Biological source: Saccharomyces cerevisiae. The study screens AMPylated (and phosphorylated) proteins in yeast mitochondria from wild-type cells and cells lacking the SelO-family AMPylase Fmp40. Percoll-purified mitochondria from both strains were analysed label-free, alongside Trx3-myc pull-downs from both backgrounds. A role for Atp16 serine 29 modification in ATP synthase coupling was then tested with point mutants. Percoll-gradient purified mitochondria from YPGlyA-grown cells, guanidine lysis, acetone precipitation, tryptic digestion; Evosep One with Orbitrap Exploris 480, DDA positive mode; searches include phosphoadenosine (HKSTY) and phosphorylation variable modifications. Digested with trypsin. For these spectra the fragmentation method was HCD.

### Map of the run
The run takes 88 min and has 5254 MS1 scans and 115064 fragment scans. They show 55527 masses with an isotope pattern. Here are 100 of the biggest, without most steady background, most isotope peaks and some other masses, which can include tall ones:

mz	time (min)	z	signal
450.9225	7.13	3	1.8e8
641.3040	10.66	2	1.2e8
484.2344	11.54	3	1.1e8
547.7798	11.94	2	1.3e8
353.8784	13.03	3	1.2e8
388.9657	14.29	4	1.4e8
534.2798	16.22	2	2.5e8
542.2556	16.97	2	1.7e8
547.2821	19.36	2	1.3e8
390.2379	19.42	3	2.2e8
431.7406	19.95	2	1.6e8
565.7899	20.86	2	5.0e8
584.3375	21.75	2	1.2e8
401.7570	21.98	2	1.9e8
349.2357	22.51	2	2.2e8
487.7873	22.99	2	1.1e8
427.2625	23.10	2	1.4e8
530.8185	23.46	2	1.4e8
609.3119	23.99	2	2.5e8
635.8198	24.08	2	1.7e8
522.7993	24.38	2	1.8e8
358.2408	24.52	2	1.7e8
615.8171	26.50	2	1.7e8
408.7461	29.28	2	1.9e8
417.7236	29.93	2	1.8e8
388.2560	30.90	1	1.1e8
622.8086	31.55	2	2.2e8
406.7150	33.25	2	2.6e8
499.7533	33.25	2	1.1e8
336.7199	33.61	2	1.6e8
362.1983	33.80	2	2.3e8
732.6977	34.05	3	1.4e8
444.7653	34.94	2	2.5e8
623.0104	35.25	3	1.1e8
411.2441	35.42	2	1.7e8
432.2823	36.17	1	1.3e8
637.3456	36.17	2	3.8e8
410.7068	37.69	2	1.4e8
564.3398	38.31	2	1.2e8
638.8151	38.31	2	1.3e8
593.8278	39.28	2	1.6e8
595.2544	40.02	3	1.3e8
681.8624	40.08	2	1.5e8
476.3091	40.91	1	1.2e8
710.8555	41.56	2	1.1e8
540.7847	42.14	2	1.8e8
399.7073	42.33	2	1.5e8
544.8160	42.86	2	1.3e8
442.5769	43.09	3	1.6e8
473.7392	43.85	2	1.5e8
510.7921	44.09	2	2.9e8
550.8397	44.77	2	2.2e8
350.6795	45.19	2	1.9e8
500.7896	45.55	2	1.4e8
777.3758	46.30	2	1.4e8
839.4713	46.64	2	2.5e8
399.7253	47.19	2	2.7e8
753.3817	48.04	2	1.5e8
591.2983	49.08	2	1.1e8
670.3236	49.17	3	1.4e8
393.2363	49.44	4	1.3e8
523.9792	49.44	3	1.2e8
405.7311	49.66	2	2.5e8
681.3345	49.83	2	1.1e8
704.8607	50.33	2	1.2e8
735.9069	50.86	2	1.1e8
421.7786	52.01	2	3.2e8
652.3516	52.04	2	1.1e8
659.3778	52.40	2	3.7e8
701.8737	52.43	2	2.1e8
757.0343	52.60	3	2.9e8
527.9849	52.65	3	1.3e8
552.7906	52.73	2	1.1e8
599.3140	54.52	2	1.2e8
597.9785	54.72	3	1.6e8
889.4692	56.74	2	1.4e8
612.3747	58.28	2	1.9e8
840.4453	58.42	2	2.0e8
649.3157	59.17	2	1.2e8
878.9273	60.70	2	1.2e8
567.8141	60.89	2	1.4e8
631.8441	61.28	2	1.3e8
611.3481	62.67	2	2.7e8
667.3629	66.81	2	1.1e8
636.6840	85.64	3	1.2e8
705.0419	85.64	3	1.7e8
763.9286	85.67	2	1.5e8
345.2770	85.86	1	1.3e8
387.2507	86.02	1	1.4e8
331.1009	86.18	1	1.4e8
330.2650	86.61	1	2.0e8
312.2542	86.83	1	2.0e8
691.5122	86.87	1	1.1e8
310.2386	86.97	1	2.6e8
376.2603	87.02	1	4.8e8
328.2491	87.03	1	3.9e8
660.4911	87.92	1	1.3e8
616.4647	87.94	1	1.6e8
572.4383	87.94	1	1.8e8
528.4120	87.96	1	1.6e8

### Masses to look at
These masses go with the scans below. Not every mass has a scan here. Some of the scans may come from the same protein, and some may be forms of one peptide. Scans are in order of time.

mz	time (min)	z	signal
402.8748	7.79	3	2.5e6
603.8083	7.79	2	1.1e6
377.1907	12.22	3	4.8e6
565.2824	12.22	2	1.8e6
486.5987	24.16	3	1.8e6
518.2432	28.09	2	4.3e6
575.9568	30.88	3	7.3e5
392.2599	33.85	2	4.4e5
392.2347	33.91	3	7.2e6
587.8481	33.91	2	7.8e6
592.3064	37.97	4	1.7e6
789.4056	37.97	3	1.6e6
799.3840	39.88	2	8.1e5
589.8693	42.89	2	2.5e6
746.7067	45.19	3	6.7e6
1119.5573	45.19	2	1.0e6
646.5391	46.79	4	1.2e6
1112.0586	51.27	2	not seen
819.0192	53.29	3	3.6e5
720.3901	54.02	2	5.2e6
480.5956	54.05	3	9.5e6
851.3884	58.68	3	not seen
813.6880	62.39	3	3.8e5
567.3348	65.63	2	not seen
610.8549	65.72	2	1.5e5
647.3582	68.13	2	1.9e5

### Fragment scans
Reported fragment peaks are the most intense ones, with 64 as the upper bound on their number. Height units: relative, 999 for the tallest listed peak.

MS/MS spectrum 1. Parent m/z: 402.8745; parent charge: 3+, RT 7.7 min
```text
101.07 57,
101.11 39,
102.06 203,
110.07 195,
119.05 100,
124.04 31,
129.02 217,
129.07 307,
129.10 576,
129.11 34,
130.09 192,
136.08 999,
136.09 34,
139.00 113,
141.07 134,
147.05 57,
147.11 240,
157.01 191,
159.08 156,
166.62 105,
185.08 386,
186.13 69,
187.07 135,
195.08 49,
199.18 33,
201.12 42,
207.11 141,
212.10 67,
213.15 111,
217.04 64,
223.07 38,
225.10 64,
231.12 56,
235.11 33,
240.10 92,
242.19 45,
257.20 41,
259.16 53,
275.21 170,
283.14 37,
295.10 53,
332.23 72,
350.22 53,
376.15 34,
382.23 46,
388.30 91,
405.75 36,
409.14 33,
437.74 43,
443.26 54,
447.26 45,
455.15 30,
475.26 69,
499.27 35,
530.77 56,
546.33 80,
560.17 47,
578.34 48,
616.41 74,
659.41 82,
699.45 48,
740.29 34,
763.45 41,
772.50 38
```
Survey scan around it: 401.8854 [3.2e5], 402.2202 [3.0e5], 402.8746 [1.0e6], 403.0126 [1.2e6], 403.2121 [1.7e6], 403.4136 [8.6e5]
ID: EQGEM[Oxidation]DIIKK, near certain, 99%
Annotated peaks: 147.11 -> y1 +K | 275.21 -> y2 +K | 388.30 -> y3 +I | 616.41 -> y5 +DI | 763.45 -> y6 +M[Oxidation] | 382.23 -> y6^2 | 475.26 -> y8^2 +GE | 129.10 -> y1-H2O | 130.09 -> y1-NH3 | 257.20 -> y2-H2O | 699.45 -> y6-CH4SO | 350.22 -> y6-CH4SO^2 | 437.74 -> y7-H2O^2 | 443.26 -> y8-CH4SO^2 | 530.77 -> y9-NH3^2 | 240.10 -> b2-H2O | 102.06 -> a1 | 101.07 -> Imm-Q | 101.11 -> Imm-K

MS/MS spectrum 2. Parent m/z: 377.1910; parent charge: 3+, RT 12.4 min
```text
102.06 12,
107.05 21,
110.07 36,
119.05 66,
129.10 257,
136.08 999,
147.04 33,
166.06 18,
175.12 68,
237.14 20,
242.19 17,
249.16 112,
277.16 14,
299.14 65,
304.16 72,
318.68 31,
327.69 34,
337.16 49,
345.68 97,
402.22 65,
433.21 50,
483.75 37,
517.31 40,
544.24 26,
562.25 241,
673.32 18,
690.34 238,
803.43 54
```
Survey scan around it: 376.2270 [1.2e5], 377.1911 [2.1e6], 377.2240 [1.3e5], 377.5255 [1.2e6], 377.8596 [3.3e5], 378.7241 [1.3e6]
ID: YYLKEEER, near certain, 99%
Annotated peaks: 175.12 -> y1 +R | 304.16 -> y2 +E | 433.21 -> y3 +E | 562.25 -> y4 +E | 690.34 -> y5 +K | 345.68 -> y5^2 | 803.43 -> y6 +L | 402.22 -> y6^2 | 483.75 -> y7^2 +Y | 544.24 -> y4-H2O | 673.32 -> y5-NH3 | 337.16 -> y5-NH3^2 | 299.14 -> a2 | 242.19 -> int(LK) | 249.16 -> int(YL-CO) | 277.16 -> int(YL) | 102.06 -> Imm-E | 136.08 -> Imm-Y

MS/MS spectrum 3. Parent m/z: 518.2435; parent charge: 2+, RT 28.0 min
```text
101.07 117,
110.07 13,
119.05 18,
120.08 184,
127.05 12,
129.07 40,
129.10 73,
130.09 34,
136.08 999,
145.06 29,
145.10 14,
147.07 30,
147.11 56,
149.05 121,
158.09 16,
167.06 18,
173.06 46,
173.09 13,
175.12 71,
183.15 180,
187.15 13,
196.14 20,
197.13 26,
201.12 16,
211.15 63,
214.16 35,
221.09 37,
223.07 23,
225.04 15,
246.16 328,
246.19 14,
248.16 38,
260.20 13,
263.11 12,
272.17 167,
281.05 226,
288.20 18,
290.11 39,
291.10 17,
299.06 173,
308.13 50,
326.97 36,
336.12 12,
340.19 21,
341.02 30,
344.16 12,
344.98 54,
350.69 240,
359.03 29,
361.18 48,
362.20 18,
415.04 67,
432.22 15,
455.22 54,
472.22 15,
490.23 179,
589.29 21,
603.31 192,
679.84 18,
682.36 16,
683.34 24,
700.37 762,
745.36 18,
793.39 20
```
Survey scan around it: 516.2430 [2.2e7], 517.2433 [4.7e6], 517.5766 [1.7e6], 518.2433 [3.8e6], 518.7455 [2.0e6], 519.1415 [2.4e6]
ID: N[Deamidated]GYPIEDAR, near certain, 98%
Annotated peaks: 175.12 -> y1 +R | 246.16 -> y2 +A | 361.18 -> y3 +D | 490.23 -> y4 +E | 603.31 -> y5 +I | 700.37 -> y6 +P | 350.69 -> y6^2 | 432.22 -> y7^2 +Y | 173.06 -> b2 +N[Deamidated]G | 336.12 -> b3 +Y | 158.09 -> y1-NH3 | 344.16 -> y3-NH3 | 472.22 -> y4-H2O | 682.36 -> y6-H2O | 683.34 -> y6-NH3 | 145.06 -> a2 | 308.13 -> a3 | 183.15 -> int(PI-CO) | 211.15 -> int(PI) | 340.19 -> int(PIE) | 455.22 -> int(PIED) | 136.08 -> Imm-Y

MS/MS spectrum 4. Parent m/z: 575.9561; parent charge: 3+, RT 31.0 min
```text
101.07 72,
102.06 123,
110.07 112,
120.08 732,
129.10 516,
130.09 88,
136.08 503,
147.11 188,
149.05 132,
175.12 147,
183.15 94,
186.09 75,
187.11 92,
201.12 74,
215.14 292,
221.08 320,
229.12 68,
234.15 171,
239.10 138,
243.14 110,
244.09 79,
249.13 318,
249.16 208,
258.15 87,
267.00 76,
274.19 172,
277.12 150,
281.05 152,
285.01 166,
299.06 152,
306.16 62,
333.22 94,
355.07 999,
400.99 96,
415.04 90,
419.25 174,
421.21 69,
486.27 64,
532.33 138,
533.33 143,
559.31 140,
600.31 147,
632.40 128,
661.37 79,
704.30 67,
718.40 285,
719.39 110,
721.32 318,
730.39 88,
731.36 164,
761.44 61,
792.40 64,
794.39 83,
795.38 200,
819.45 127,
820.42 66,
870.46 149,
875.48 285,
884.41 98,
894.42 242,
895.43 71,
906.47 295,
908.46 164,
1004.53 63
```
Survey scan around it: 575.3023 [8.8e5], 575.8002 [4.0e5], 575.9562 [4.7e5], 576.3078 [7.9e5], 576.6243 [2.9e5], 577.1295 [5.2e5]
ID: KYEGQDVSTGEIIMR, near certain, 99%
Annotated peaks: 175.12 -> y1 +R | 306.16 -> y2 +M | 419.25 -> y3 +I | 532.33 -> y4 +I | 661.37 -> y5 +E | 718.40 -> y6 +G | 819.45 -> y7 +T | 906.47 -> y8 +S | 421.21 -> b3 +KYE | 721.32 -> b6 +GQD | 704.30 -> b6-NH3 | 101.07 -> Imm-Q | 102.06 -> Imm-E | 136.08 -> Imm-Y
Further peaks fit a co-eluting peptide: FENEVSIVSK, charge 2, m/z 576.30; its peaks: 147.11 -> y1 | 234.15 -> y2 | 277.12 -> b2 | 333.22 -> y3 | 533.33 -> y5 | 632.40 -> y6 | 875.48 -> y8 | 1004.53 -> y9

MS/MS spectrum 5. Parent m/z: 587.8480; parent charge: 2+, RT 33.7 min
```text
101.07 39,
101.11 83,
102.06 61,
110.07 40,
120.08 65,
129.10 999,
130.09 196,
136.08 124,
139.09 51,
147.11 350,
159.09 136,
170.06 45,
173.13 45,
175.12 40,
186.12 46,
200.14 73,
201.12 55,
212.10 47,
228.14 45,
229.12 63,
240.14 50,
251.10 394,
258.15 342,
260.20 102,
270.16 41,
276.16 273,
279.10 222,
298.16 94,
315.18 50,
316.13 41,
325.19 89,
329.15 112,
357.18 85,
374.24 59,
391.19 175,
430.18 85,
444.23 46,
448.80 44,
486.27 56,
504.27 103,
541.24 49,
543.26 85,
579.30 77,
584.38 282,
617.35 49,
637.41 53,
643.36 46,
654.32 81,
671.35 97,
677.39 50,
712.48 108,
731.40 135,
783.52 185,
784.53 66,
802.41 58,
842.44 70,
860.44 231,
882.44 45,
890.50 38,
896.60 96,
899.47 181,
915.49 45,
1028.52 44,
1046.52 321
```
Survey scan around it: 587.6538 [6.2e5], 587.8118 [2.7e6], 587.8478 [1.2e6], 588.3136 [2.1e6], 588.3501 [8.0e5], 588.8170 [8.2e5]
ID: DYLAKPNILK, near certain, 99%
Annotated peaks: 147.11 -> y1 +K | 260.20 -> y2 +L | 584.38 -> y5 +PNI | 712.48 -> y6 +K | 783.52 -> y7 +A | 896.60 -> y8 +L | 448.80 -> y8^2 | 279.10 -> b2 +DY | 802.41 -> b7 | 915.49 -> b8 +I | 129.10 -> y1-H2O | 130.09 -> y1-NH3 | 671.35 -> b6-NH3 | 251.10 -> a2 | 325.19 -> int(PNI) | 101.11 -> Imm-K | 136.08 -> Imm-Y
Further peaks fit a co-eluting peptide: KWENLIDEK, charge 2, m/z 587.81; its peaks: 276.16 -> y2 | 315.18 -> b2 | 391.19 -> y3 | 444.23 -> b3 | 504.27 -> y4 | 617.35 -> y5 | 731.40 -> y6 | 860.44 -> y7 | 899.47 -> b7 | 1028.52 -> b8 | 1046.52 -> y8

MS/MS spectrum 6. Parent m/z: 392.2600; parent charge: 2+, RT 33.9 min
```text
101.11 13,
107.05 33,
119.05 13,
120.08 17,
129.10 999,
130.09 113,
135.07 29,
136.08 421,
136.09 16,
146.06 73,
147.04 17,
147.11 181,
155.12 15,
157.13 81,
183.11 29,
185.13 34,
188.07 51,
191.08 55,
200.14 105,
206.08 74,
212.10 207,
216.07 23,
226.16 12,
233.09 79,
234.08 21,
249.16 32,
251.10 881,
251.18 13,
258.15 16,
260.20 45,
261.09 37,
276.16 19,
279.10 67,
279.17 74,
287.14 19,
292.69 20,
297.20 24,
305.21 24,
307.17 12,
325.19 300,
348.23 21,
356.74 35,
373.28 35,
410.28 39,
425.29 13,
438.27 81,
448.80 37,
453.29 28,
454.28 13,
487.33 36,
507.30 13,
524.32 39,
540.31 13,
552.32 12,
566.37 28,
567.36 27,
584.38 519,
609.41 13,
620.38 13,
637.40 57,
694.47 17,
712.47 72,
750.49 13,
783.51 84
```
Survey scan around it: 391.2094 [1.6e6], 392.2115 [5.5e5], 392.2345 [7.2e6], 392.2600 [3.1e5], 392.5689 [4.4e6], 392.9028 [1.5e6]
Against scan 5, this peptide measures about 391.18 Da lighter. Shared peaks include that scan's y1, y2, y5 and y6. Moved by the same mass: scan 5's b8 to 524.32 (b5 here).
ID: AKPNILK, near certain, 99%
Annotated peaks: 147.11 -> y1 +K | 260.20 -> y2 +L | 373.28 -> y3 +I | 487.33 -> y4 +N | 584.38 -> y5 +P | 292.69 -> y5^2 | 712.47 -> y6 +K | 356.74 -> y6^2 | 200.14 -> b2 +AK | 297.20 -> b3 +P | 524.32 -> b5 +NI | 637.40 -> b6 +L | 129.10 -> y1-H2O | 130.09 -> y1-NH3 | 567.36 -> y5-NH3 | 348.23 -> y6-NH3^2 | 183.11 -> b2-NH3 | 507.30 -> b5-NH3 | 620.38 -> b6-NH3 | 609.41 -> a6 | 783.51 -> precursor | 325.19 -> int(PNI) | 438.27 -> int(PNIL) | 453.29 -> int(KPNI) | 101.11 -> Imm-K

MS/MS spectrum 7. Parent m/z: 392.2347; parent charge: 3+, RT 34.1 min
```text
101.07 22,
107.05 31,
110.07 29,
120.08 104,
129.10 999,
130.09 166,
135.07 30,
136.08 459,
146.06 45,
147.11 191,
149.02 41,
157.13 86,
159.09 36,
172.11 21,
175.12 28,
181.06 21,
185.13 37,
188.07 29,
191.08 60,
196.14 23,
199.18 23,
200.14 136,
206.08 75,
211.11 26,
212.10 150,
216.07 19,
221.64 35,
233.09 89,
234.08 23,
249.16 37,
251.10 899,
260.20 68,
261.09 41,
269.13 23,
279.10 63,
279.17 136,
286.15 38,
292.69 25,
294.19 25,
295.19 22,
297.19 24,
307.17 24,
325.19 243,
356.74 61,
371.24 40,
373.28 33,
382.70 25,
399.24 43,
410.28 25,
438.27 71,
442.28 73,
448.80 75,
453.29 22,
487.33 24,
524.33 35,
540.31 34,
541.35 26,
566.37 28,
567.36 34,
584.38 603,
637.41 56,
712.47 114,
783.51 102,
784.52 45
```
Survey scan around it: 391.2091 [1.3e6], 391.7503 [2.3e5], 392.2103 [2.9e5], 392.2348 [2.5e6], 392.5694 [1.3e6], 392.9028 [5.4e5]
The same neutral mass as scan 5, in a different charge state and at about the same time. The peaks in common include that scan's b2, y1, y2, y5, y6, y7 and y8^2.
ID: DYLAKPNILK, near certain, 99%
Annotated peaks: 147.11 -> y1 +K | 260.20 -> y2 +L | 373.28 -> y3 +I | 487.33 -> y4 +N | 584.38 -> y5 +P | 292.69 -> y5^2 | 712.47 -> y6 +K | 356.74 -> y6^2 | 783.51 -> y7 +A | 448.80 -> y8^2 +L | 279.10 -> b2 +DY | 129.10 -> y1-H2O | 130.09 -> y1-NH3 | 261.09 -> b2-H2O | 251.10 -> a2 | 157.13 -> int(LA-CO) | 185.13 -> int(LA) | 200.14 -> int(AK) | 212.10 -> int(PN) | 297.19 -> int(AKP) | 325.19 -> int(PNI) | 410.28 -> int(LAKP) | 438.27 -> int(PNIL) | 453.29 -> int(KPNI) | 136.08 -> Imm-Y

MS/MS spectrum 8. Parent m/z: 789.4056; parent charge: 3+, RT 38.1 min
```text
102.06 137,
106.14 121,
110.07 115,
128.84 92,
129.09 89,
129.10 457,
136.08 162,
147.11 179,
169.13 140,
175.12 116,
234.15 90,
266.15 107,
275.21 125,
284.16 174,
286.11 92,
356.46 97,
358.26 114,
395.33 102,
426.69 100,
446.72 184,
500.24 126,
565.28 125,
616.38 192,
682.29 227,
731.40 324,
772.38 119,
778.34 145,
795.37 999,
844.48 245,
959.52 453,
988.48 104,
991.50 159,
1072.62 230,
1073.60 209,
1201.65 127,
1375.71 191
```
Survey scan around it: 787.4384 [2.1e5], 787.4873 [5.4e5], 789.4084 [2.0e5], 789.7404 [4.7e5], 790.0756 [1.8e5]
ID: KYM[Oxidation]DQLPVSSELDIDQNVKK, near certain, 99%
Annotated peaks: 147.11 -> y1 +K | 275.21 -> y2 +K | 616.38 -> y5 +QNV | 731.40 -> y6 +D | 844.48 -> y7 +I | 959.52 -> y8 +D | 1072.62 -> y9 +L | 1201.65 -> y10 +E | 1375.71 -> y12 +SS | 682.29 -> b5 | 795.37 -> b6 +L | 446.72 -> b7^2 +P | 991.50 -> b8 +V | 129.10 -> y1-H2O | 778.34 -> b6-NH3 | 266.15 -> int(PVS-H2O) | 284.16 -> int(PVS) | 500.24 -> int(PVSSE) | 102.06 -> Imm-E | 136.08 -> Imm-Y

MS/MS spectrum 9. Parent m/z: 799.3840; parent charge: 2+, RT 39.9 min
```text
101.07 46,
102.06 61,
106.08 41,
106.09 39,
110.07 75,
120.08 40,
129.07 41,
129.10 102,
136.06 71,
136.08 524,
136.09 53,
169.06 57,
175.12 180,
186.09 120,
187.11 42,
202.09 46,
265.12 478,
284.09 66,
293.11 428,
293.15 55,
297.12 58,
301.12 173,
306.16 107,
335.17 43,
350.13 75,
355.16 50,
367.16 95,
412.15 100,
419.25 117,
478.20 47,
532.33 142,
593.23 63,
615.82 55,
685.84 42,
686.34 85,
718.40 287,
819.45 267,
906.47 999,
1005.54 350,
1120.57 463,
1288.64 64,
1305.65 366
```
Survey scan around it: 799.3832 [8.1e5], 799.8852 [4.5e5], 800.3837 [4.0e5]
Compared with scan 4, the neutral mass is about 128.09 Da lighter. Shared peaks include scan 4's y1, y2, y3, y4, y6, y7 and y8. Moved by the same mass: that scan's b3 to 293.11 (b2 here), b6 to 593.23 (b5 here).
ID: YEGQDVSTGEIIMR, near certain, 99%
Annotated peaks: 175.12 -> y1 +R | 306.16 -> y2 +M | 419.25 -> y3 +I | 532.33 -> y4 +I | 718.40 -> y6 +GE | 819.45 -> y7 +T | 906.47 -> y8 +S | 1005.54 -> y9 +V | 1120.57 -> y10 +D | 1305.65 -> y12 +GQ | 293.11 -> b2 +YE | 350.13 -> b3 +G | 478.20 -> b4 +Q | 593.23 -> b5 +D | 615.82 -> y11-H2O^2 | 1288.64 -> y12-NH3 | 265.12 -> a2 | 186.09 -> int(GQ) | 187.11 -> int(VS) | 301.12 -> int(GQD) | 101.07 -> Imm-Q | 102.06 -> Imm-E | 136.08 -> Imm-Y

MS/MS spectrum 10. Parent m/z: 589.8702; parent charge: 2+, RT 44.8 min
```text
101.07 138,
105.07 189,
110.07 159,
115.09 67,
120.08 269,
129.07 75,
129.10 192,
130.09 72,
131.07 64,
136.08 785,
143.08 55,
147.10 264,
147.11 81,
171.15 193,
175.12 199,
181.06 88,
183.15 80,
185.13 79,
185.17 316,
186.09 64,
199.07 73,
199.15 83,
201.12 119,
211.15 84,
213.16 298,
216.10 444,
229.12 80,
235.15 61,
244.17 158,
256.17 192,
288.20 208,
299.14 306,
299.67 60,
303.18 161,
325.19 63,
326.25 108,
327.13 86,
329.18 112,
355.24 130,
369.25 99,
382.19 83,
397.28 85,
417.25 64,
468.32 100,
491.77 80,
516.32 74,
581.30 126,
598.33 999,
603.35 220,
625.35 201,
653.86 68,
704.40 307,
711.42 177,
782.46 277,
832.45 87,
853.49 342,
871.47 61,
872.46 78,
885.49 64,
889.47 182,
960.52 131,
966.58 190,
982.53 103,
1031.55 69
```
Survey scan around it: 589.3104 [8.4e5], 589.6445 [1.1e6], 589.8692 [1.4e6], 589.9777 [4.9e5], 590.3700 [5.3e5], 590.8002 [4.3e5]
ID: LVLAAIPPTQR, near certain, 99%
Annotated peaks: 175.12 -> y1 +R | 303.18 -> y2 +Q | 598.33 -> y5 +PPT | 299.67 -> y5^2 | 711.42 -> y6 +I | 782.46 -> y7 +A | 853.49 -> y8 +A | 966.58 -> y9 +L | 213.16 -> b2 +LV | 326.25 -> b3 +L | 397.28 -> b4 +A | 468.32 -> b5 +A | 581.30 -> y5-NH3 | 185.17 -> a2 | 256.17 -> int(LAA) | 355.24 -> int(VLAA) | 369.25 -> int(LAAI) | 101.07 -> Imm-Q

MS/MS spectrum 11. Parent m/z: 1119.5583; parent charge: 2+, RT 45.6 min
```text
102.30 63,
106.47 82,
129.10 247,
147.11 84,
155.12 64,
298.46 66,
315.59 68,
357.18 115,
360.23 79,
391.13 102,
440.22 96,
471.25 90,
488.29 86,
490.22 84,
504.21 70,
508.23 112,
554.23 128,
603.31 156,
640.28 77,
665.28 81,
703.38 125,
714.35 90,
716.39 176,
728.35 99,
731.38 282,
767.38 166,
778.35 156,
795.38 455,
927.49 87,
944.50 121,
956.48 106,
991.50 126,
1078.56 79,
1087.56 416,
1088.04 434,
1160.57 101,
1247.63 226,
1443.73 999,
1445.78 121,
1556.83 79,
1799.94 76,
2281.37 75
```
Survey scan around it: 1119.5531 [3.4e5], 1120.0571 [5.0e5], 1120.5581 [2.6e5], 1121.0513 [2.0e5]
Relative to scan 8, the neutral mass is about 128.09 Da lighter. The peaks in common include that scan's b6, b8 and y1. Shifted by that mass: that scan's y5 to 488.29 (y4 here), y6 to 603.31 (y5 here), y7 to 716.39 (y6 here), y12 to 1247.63 (y11 here).
ID: KYM[Oxidation]DQLPVSSELDIDQNVK, near certain, 99%
Annotated peaks: 147.11 -> y1 +K | 360.23 -> y3 +NV | 488.29 -> y4 +Q | 603.31 -> y5 +D | 716.39 -> y6 +I | 944.50 -> y8 +LD | 1160.57 -> y10 +SE | 1247.63 -> y11 +S | 1443.73 -> y13 +PV | 1556.83 -> y14 +L | 554.23 -> b4 | 795.38 -> b6 +QL | 991.50 -> b8 +PV | 129.10 -> y1-H2O | 471.25 -> y4-NH3 | 927.49 -> y8-NH3 | 731.38 -> b6-CH4SO | 778.35 -> b6-NH3 | 767.38 -> a6 | 1087.56 -> precursor-CH4SO^2 | 357.18 -> int(DQL) | 391.13 -> int(M[Oxidation]DQ) | 504.21 -> int(M[Oxidation]DQL)

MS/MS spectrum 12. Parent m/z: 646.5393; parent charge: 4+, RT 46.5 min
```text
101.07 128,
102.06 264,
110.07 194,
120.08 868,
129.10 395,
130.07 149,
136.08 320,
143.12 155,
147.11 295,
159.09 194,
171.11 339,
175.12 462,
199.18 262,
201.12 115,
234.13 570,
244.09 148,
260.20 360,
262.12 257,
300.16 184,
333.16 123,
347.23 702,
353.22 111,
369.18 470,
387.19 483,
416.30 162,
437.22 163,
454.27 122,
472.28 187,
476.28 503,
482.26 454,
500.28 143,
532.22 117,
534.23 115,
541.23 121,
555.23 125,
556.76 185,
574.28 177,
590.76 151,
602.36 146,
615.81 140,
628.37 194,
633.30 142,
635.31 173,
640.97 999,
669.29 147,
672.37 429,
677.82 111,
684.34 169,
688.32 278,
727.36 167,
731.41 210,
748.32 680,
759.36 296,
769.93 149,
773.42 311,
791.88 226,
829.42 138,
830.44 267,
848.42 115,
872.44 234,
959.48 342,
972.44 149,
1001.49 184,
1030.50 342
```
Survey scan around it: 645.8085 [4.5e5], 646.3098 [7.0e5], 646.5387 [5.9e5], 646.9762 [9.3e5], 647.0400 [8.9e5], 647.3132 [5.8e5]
ID: KEM[Oxidation]EVDPSNM[Oxidation]NFQELANHFDR, near certain, 99%
Annotated peaks: 175.12 -> y1 +R | 437.22 -> y3 +FD | 574.28 -> y4 +H | 688.32 -> y5 +N | 759.36 -> y6 +A | 872.44 -> y7 +L | 1001.49 -> y8 +E | 534.23 -> b4 | 633.30 -> b5 +V | 748.32 -> b6 +D | 556.76 -> y9-NH3^2 | 101.07 -> Imm-Q | 102.06 -> Imm-E | 110.07 -> Imm-H | 120.08 -> Imm-F

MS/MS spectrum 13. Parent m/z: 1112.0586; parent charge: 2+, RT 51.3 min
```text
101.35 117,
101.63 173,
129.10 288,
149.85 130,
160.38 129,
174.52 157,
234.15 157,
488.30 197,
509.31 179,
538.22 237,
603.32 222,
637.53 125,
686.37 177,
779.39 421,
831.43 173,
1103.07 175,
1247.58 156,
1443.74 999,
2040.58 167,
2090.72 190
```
ID: KYMDQLPVSSELDIDQNVK as its M+1 isotope, toss-up, 60%; alternatively something unlisted, toss-up, 40%
Annotated peaks: 488.30 -> y4 | 603.32 -> y5 +D | 831.43 -> y7 +DI | 1443.74 -> y13 | 779.39 -> b6 | 129.10 -> y1-H2O

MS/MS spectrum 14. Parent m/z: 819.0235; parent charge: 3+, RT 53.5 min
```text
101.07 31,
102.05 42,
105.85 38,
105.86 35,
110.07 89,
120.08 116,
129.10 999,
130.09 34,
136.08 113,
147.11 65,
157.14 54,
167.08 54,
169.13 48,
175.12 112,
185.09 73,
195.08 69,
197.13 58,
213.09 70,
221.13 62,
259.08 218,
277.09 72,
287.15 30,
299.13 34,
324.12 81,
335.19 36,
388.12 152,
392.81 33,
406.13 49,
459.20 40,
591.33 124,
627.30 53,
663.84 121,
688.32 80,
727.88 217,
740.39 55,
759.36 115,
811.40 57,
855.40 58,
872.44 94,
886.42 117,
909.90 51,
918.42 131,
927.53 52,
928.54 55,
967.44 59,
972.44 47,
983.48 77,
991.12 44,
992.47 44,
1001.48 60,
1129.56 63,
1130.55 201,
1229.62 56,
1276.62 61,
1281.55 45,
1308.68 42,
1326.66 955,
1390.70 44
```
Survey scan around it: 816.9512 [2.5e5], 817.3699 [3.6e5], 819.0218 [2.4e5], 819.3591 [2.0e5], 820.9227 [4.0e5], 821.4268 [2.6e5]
Relative to scan 12, the neutral mass is about 128.08 Da lighter. The peaks in common include that scan's y1, y5, y6, y7 and y8.
ID: EM[Oxidation]EVDPSNM[Oxidation]NFQELANHFDR, very likely, 90%
Annotated peaks: 175.12 -> y1 +R | 688.32 -> y5 | 759.36 -> y6 +A | 872.44 -> y7 +L | 1001.48 -> y8 +E | 1129.56 -> y9 +Q | 1276.62 -> y10 +F | 918.42 -> y15^2 | 277.09 -> b2 +EM[Oxidation] | 406.13 -> b3 +E | 855.40 -> y7-NH3 | 983.48 -> y8-H2O | 886.42 -> y15-CH4SO^2 | 909.90 -> y15-NH3^2 | 213.09 -> b2-CH4SO | 259.08 -> b2-H2O | 388.12 -> b3-H2O | 102.05 -> a1 | 299.13 -> int(PSN) | 101.07 -> Imm-Q | 110.07 -> Imm-H | 120.08 -> Imm-F

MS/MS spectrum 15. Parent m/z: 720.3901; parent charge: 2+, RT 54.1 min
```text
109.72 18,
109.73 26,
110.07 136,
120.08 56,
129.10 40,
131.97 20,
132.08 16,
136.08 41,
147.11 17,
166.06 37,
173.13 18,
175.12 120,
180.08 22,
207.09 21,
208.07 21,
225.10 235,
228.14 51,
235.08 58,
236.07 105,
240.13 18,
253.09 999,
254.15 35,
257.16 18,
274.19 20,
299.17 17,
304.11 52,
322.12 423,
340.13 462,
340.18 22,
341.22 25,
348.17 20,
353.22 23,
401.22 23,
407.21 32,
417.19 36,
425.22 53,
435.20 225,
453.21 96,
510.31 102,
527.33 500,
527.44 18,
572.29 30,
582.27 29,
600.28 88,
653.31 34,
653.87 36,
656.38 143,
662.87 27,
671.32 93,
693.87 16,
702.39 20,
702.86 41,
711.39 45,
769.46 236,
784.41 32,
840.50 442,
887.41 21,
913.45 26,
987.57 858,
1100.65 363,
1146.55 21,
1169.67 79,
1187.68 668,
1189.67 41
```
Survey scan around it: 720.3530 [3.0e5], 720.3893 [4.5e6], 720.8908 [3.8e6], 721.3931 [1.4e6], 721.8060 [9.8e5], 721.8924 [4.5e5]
ID: DHSIFALEPGVVR, near certain, 99%
Annotated peaks: 175.12 -> y1 +R | 274.19 -> y2 +V | 527.33 -> y5 +PGV | 656.38 -> y6 +E | 769.46 -> y7 +L | 840.50 -> y8 +A | 987.57 -> y9 +F | 1100.65 -> y10 +I | 1187.68 -> y11 +S | 662.87 -> y12^2 +H | 253.09 -> b2 +DH | 340.13 -> b3 +S | 453.21 -> b4 +I | 600.28 -> b5 +F | 671.32 -> b6 +A | 913.45 -> b8 +LE | 257.16 -> y2-NH3 | 510.31 -> y5-NH3 | 1169.67 -> y11-H2O | 653.87 -> y12-H2O^2 | 235.08 -> b2-H2O | 322.12 -> b3-H2O | 435.20 -> b4-H2O | 582.27 -> b5-H2O | 653.31 -> b6-H2O | 225.10 -> a2 | 425.22 -> a4 | 572.29 -> a5 | 711.39 -> precursor-H2O^2 | 254.15 -> int(PGV) | 353.22 -> int(PGVV) | 110.07 -> Imm-H | 120.08 -> Imm-F

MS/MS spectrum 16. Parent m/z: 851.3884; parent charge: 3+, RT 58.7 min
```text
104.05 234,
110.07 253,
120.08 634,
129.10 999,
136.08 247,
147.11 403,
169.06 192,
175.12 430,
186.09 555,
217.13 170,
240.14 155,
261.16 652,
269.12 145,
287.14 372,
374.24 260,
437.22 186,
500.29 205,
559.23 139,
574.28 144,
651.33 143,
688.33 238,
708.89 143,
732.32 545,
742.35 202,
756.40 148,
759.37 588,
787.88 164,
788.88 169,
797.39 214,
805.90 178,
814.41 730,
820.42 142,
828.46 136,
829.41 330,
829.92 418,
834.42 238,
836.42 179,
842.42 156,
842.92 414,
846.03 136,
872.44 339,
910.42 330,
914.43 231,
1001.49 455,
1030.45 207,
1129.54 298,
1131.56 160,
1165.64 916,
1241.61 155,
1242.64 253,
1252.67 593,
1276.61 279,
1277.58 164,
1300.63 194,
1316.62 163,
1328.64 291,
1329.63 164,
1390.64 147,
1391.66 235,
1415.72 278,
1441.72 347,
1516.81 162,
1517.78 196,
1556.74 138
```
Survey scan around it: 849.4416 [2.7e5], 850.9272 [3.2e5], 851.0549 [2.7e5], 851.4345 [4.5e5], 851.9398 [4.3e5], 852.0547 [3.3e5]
ID: KEMEVDPSNMNFQELANHFDR as its M+1 isotope, near certain, 99%
Annotated peaks: 175.12 -> y1 +R | 437.22 -> y3 +FD | 574.28 -> y4 +H | 688.33 -> y5 +N | 759.37 -> y6 +A | 872.44 -> y7 +L | 1001.49 -> y8 +E | 1129.54 -> y9 +Q | 1276.61 -> y10 +F | 1390.64 -> y11 +N | 910.42 -> y15^2 | 732.32 -> b6 | 1030.45 -> b9 +PSN | 240.14 -> b2-H2O | 186.09 -> b3-H2O^2 | 104.05 -> Imm-M | 110.07 -> Imm-H | 120.08 -> Imm-F | 1391.66 -> y11 M+1

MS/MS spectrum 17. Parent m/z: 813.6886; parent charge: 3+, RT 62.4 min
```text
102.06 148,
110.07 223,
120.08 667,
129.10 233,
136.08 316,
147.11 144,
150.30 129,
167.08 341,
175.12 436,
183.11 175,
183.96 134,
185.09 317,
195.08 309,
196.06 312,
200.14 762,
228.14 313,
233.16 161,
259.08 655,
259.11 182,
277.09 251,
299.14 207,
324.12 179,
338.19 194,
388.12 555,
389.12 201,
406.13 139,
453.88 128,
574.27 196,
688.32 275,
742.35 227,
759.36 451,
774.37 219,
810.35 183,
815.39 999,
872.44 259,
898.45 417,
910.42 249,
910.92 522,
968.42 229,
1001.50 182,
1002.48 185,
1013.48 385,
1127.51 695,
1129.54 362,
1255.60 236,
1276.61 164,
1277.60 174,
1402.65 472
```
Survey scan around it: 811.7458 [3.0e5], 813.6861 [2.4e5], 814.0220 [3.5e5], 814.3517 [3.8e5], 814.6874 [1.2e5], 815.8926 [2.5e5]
Relative to scan 14, this peptide measures about 16.00 Da lighter. The peaks in common include scan 14's b2, b3, y1, y5, y6, y7, y9 and y10. Moved by the same mass, divided by the ion's charge: scan 14's y15^2 to 910.42.
ID: EM[Oxidation]EVDPSNMNFQELANHFDR, near certain, 99%
Annotated peaks: 175.12 -> y1 +R | 574.27 -> y4 +HFD | 688.32 -> y5 +N | 759.36 -> y6 +A | 872.44 -> y7 +L | 1129.54 -> y9 +QE | 1276.61 -> y10 +F | 910.42 -> y15^2 | 277.09 -> b2 +EM[Oxidation] | 406.13 -> b3 +E | 259.08 -> b2-H2O | 388.12 -> b3-H2O | 102.06 -> a1 | 299.14 -> int(PSN) | 110.07 -> Imm-H | 120.08 -> Imm-F | 910.92 -> y15^2 M+1 | 1277.60 -> y10 M+1

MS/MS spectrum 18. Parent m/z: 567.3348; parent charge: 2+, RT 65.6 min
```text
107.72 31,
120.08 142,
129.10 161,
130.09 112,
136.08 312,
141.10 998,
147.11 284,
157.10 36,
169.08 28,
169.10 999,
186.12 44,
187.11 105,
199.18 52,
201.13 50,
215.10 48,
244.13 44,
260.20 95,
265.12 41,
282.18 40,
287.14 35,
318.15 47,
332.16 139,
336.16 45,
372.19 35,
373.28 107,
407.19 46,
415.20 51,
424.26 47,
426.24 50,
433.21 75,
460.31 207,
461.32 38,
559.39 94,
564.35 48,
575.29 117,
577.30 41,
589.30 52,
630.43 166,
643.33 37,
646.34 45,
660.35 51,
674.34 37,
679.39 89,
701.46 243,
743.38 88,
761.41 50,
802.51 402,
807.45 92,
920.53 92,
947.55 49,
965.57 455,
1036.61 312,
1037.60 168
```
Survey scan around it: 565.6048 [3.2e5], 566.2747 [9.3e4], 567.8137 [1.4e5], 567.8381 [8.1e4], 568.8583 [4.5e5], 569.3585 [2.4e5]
ID: PAYTAAVSLLK, near certain, 99%
Annotated peaks: 147.11 -> y1 +K | 260.20 -> y2 +L | 373.28 -> y3 +L | 460.31 -> y4 +S | 559.39 -> y5 +V | 630.43 -> y6 +A | 701.46 -> y7 +A | 802.51 -> y8 +T | 965.57 -> y9 +Y | 1036.61 -> y10 +A | 169.10 -> b2 +PA | 332.16 -> b3 +Y | 433.21 -> b4 +T | 575.29 -> b6 +AA | 129.10 -> y1-H2O | 130.09 -> y1-NH3 | 415.20 -> b4-H2O | 743.38 -> b8-H2O | 141.10 -> a2 | 187.11 -> int(VS) | 201.13 -> int(SL) | 244.13 -> int(TAA) | 265.12 -> int(YT) | 318.15 -> int(AYT-H2O) | 336.16 -> int(AYT) | 407.19 -> int(AYTA) | 136.08 -> Imm-Y

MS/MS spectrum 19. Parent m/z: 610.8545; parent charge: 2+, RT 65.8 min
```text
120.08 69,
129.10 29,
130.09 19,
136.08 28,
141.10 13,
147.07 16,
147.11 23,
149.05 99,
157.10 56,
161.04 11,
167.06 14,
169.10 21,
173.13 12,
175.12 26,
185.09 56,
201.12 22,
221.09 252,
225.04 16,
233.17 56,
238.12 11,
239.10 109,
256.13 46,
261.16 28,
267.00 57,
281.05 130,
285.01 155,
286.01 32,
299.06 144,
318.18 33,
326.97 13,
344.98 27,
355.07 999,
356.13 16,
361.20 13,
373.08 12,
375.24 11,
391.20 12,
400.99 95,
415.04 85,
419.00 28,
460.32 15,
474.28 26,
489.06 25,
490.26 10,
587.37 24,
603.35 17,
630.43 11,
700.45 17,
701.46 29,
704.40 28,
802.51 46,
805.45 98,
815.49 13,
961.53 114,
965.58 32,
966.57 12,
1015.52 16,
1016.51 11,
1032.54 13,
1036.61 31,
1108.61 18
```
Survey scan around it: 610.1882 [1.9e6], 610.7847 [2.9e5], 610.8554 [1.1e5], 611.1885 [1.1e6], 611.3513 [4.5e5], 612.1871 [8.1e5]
Relative to scan 18, this peptide measures about 87.04 Da heavier. Shared peaks include that scan's y1, y4, y6, y7, y8, y9 and y10. Moved by the same mass: scan 18's b2 to 256.13 (b3 here).
ID: SPAYTAAVSLLK, very likely, 90%
Annotated peaks: 147.11 -> y1 +K | 460.32 -> y4 +SLL | 630.43 -> y6 +AV | 701.46 -> y7 +A | 802.51 -> y8 +T | 965.58 -> y9 +Y | 1036.61 -> y10 +A | 185.09 -> b2 +SP | 256.13 -> b3 +A | 129.10 -> y1-H2O | 130.09 -> y1-NH3 | 474.28 -> y9-H2O^2 | 238.12 -> b3-H2O | 157.10 -> a2 | 136.08 -> Imm-Y

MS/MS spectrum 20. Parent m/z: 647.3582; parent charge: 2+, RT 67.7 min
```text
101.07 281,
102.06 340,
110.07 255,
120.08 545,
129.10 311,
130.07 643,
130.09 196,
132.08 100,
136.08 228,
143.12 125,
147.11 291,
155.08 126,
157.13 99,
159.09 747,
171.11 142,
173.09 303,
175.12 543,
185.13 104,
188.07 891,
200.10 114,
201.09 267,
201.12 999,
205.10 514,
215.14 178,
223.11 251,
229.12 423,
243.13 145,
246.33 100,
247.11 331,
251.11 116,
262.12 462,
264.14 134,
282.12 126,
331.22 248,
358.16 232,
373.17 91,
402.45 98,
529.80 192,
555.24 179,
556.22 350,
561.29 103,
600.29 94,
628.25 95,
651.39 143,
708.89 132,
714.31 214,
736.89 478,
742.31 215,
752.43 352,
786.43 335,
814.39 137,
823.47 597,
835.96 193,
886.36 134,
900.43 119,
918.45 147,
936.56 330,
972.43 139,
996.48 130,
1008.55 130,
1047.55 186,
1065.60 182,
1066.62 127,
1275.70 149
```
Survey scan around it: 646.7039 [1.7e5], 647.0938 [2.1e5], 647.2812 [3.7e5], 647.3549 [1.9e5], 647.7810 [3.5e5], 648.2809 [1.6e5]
ID: DIELATSYLIR, near certain, 99%
Annotated peaks: 175.12 -> y1 +R | 651.39 -> y5 | 752.43 -> y6 +T | 823.47 -> y7 +A | 936.56 -> y8 +L | 1065.60 -> y9 +E | 229.12 -> b2 +DI | 358.16 -> b3 +E | 201.12 -> a2 | 102.06 -> Imm-E | 136.08 -> Imm-Y

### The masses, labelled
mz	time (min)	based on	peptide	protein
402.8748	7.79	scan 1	EQGEM[Oxidation]DIIKK	AIM41
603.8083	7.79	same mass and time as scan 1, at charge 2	EQGEM[Oxidation]DIIKK	AIM41
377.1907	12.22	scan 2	YYLKEEER	MRP7
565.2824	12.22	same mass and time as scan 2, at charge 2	YYLKEEER	MRP7
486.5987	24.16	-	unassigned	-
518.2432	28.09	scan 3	N[Deamidated]GYPIEDAR	MRP7
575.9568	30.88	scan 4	KYEGQDVSTGEIIMR	MRP7
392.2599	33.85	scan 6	AKPNILK	MRP7
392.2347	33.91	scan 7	DYLAKPNILK	MRP7
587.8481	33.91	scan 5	DYLAKPNILK	MRP7
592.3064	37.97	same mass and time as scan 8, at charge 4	KYM[Oxidation]DQLPVSSELDIDQNVKK	AIM41
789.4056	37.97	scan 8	KYM[Oxidation]DQLPVSSELDIDQNVKK	AIM41
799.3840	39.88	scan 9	YEGQDVSTGEIIMR	MRP7
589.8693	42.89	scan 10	LVLAAIPPTQR	MRPL44
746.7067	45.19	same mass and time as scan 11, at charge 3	KYM[Oxidation]DQLPVSSELDIDQNVK	AIM41
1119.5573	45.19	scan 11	KYM[Oxidation]DQLPVSSELDIDQNVK	AIM41
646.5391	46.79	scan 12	KEM[Oxidation]EVDPSNM[Oxidation]NFQELANHFDR	MRPL44
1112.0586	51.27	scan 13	KYMDQLPVSSELDIDQNVK as its M+1 isotope (uncertain)	AIM41, if the peptide is right
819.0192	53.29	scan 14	EM[Oxidation]EVDPSNM[Oxidation]NFQELANHFDR	MRPL44
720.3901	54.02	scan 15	DHSIFALEPGVVR	MRP7
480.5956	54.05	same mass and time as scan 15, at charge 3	DHSIFALEPGVVR	MRP7
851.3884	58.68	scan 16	KEMEVDPSNMNFQELANHFDR as its M+1 isotope	MRPL44
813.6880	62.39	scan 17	EM[Oxidation]EVDPSNMNFQELANHFDR	MRPL44
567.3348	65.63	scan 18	PAYTAAVSLLK	AIM41
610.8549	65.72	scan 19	SPAYTAAVSLLK	AIM41
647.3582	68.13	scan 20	DIELATSYLIR	MRP7

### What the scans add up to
- Scans 1, 8, 11, 18 and 19: 5 peptides of Altered inheritance of mitochondria protein 41, mitochondrial (AIM41, Q12032). These scans cover residues 22-33 and 105-133 of its 185 residues. Scan 13 may belong here too.
- Scans 2, 3, 4, 5, 6, 7, 9, 15 and 20: 8 peptides of Large ribosomal subunit protein bL27m (MRP7, P12687). These scans cover residues 51-65, 82-94, 151-160, 190-200, 207-215 and 220-227 of its 371 residues.
- Scans 10, 12, 14, 16 and 17: 3 peptides of Large ribosomal subunit protein mL53 (MRPL44, P19956). These scans cover residues 25-35 and 64-84 of its 98 residues.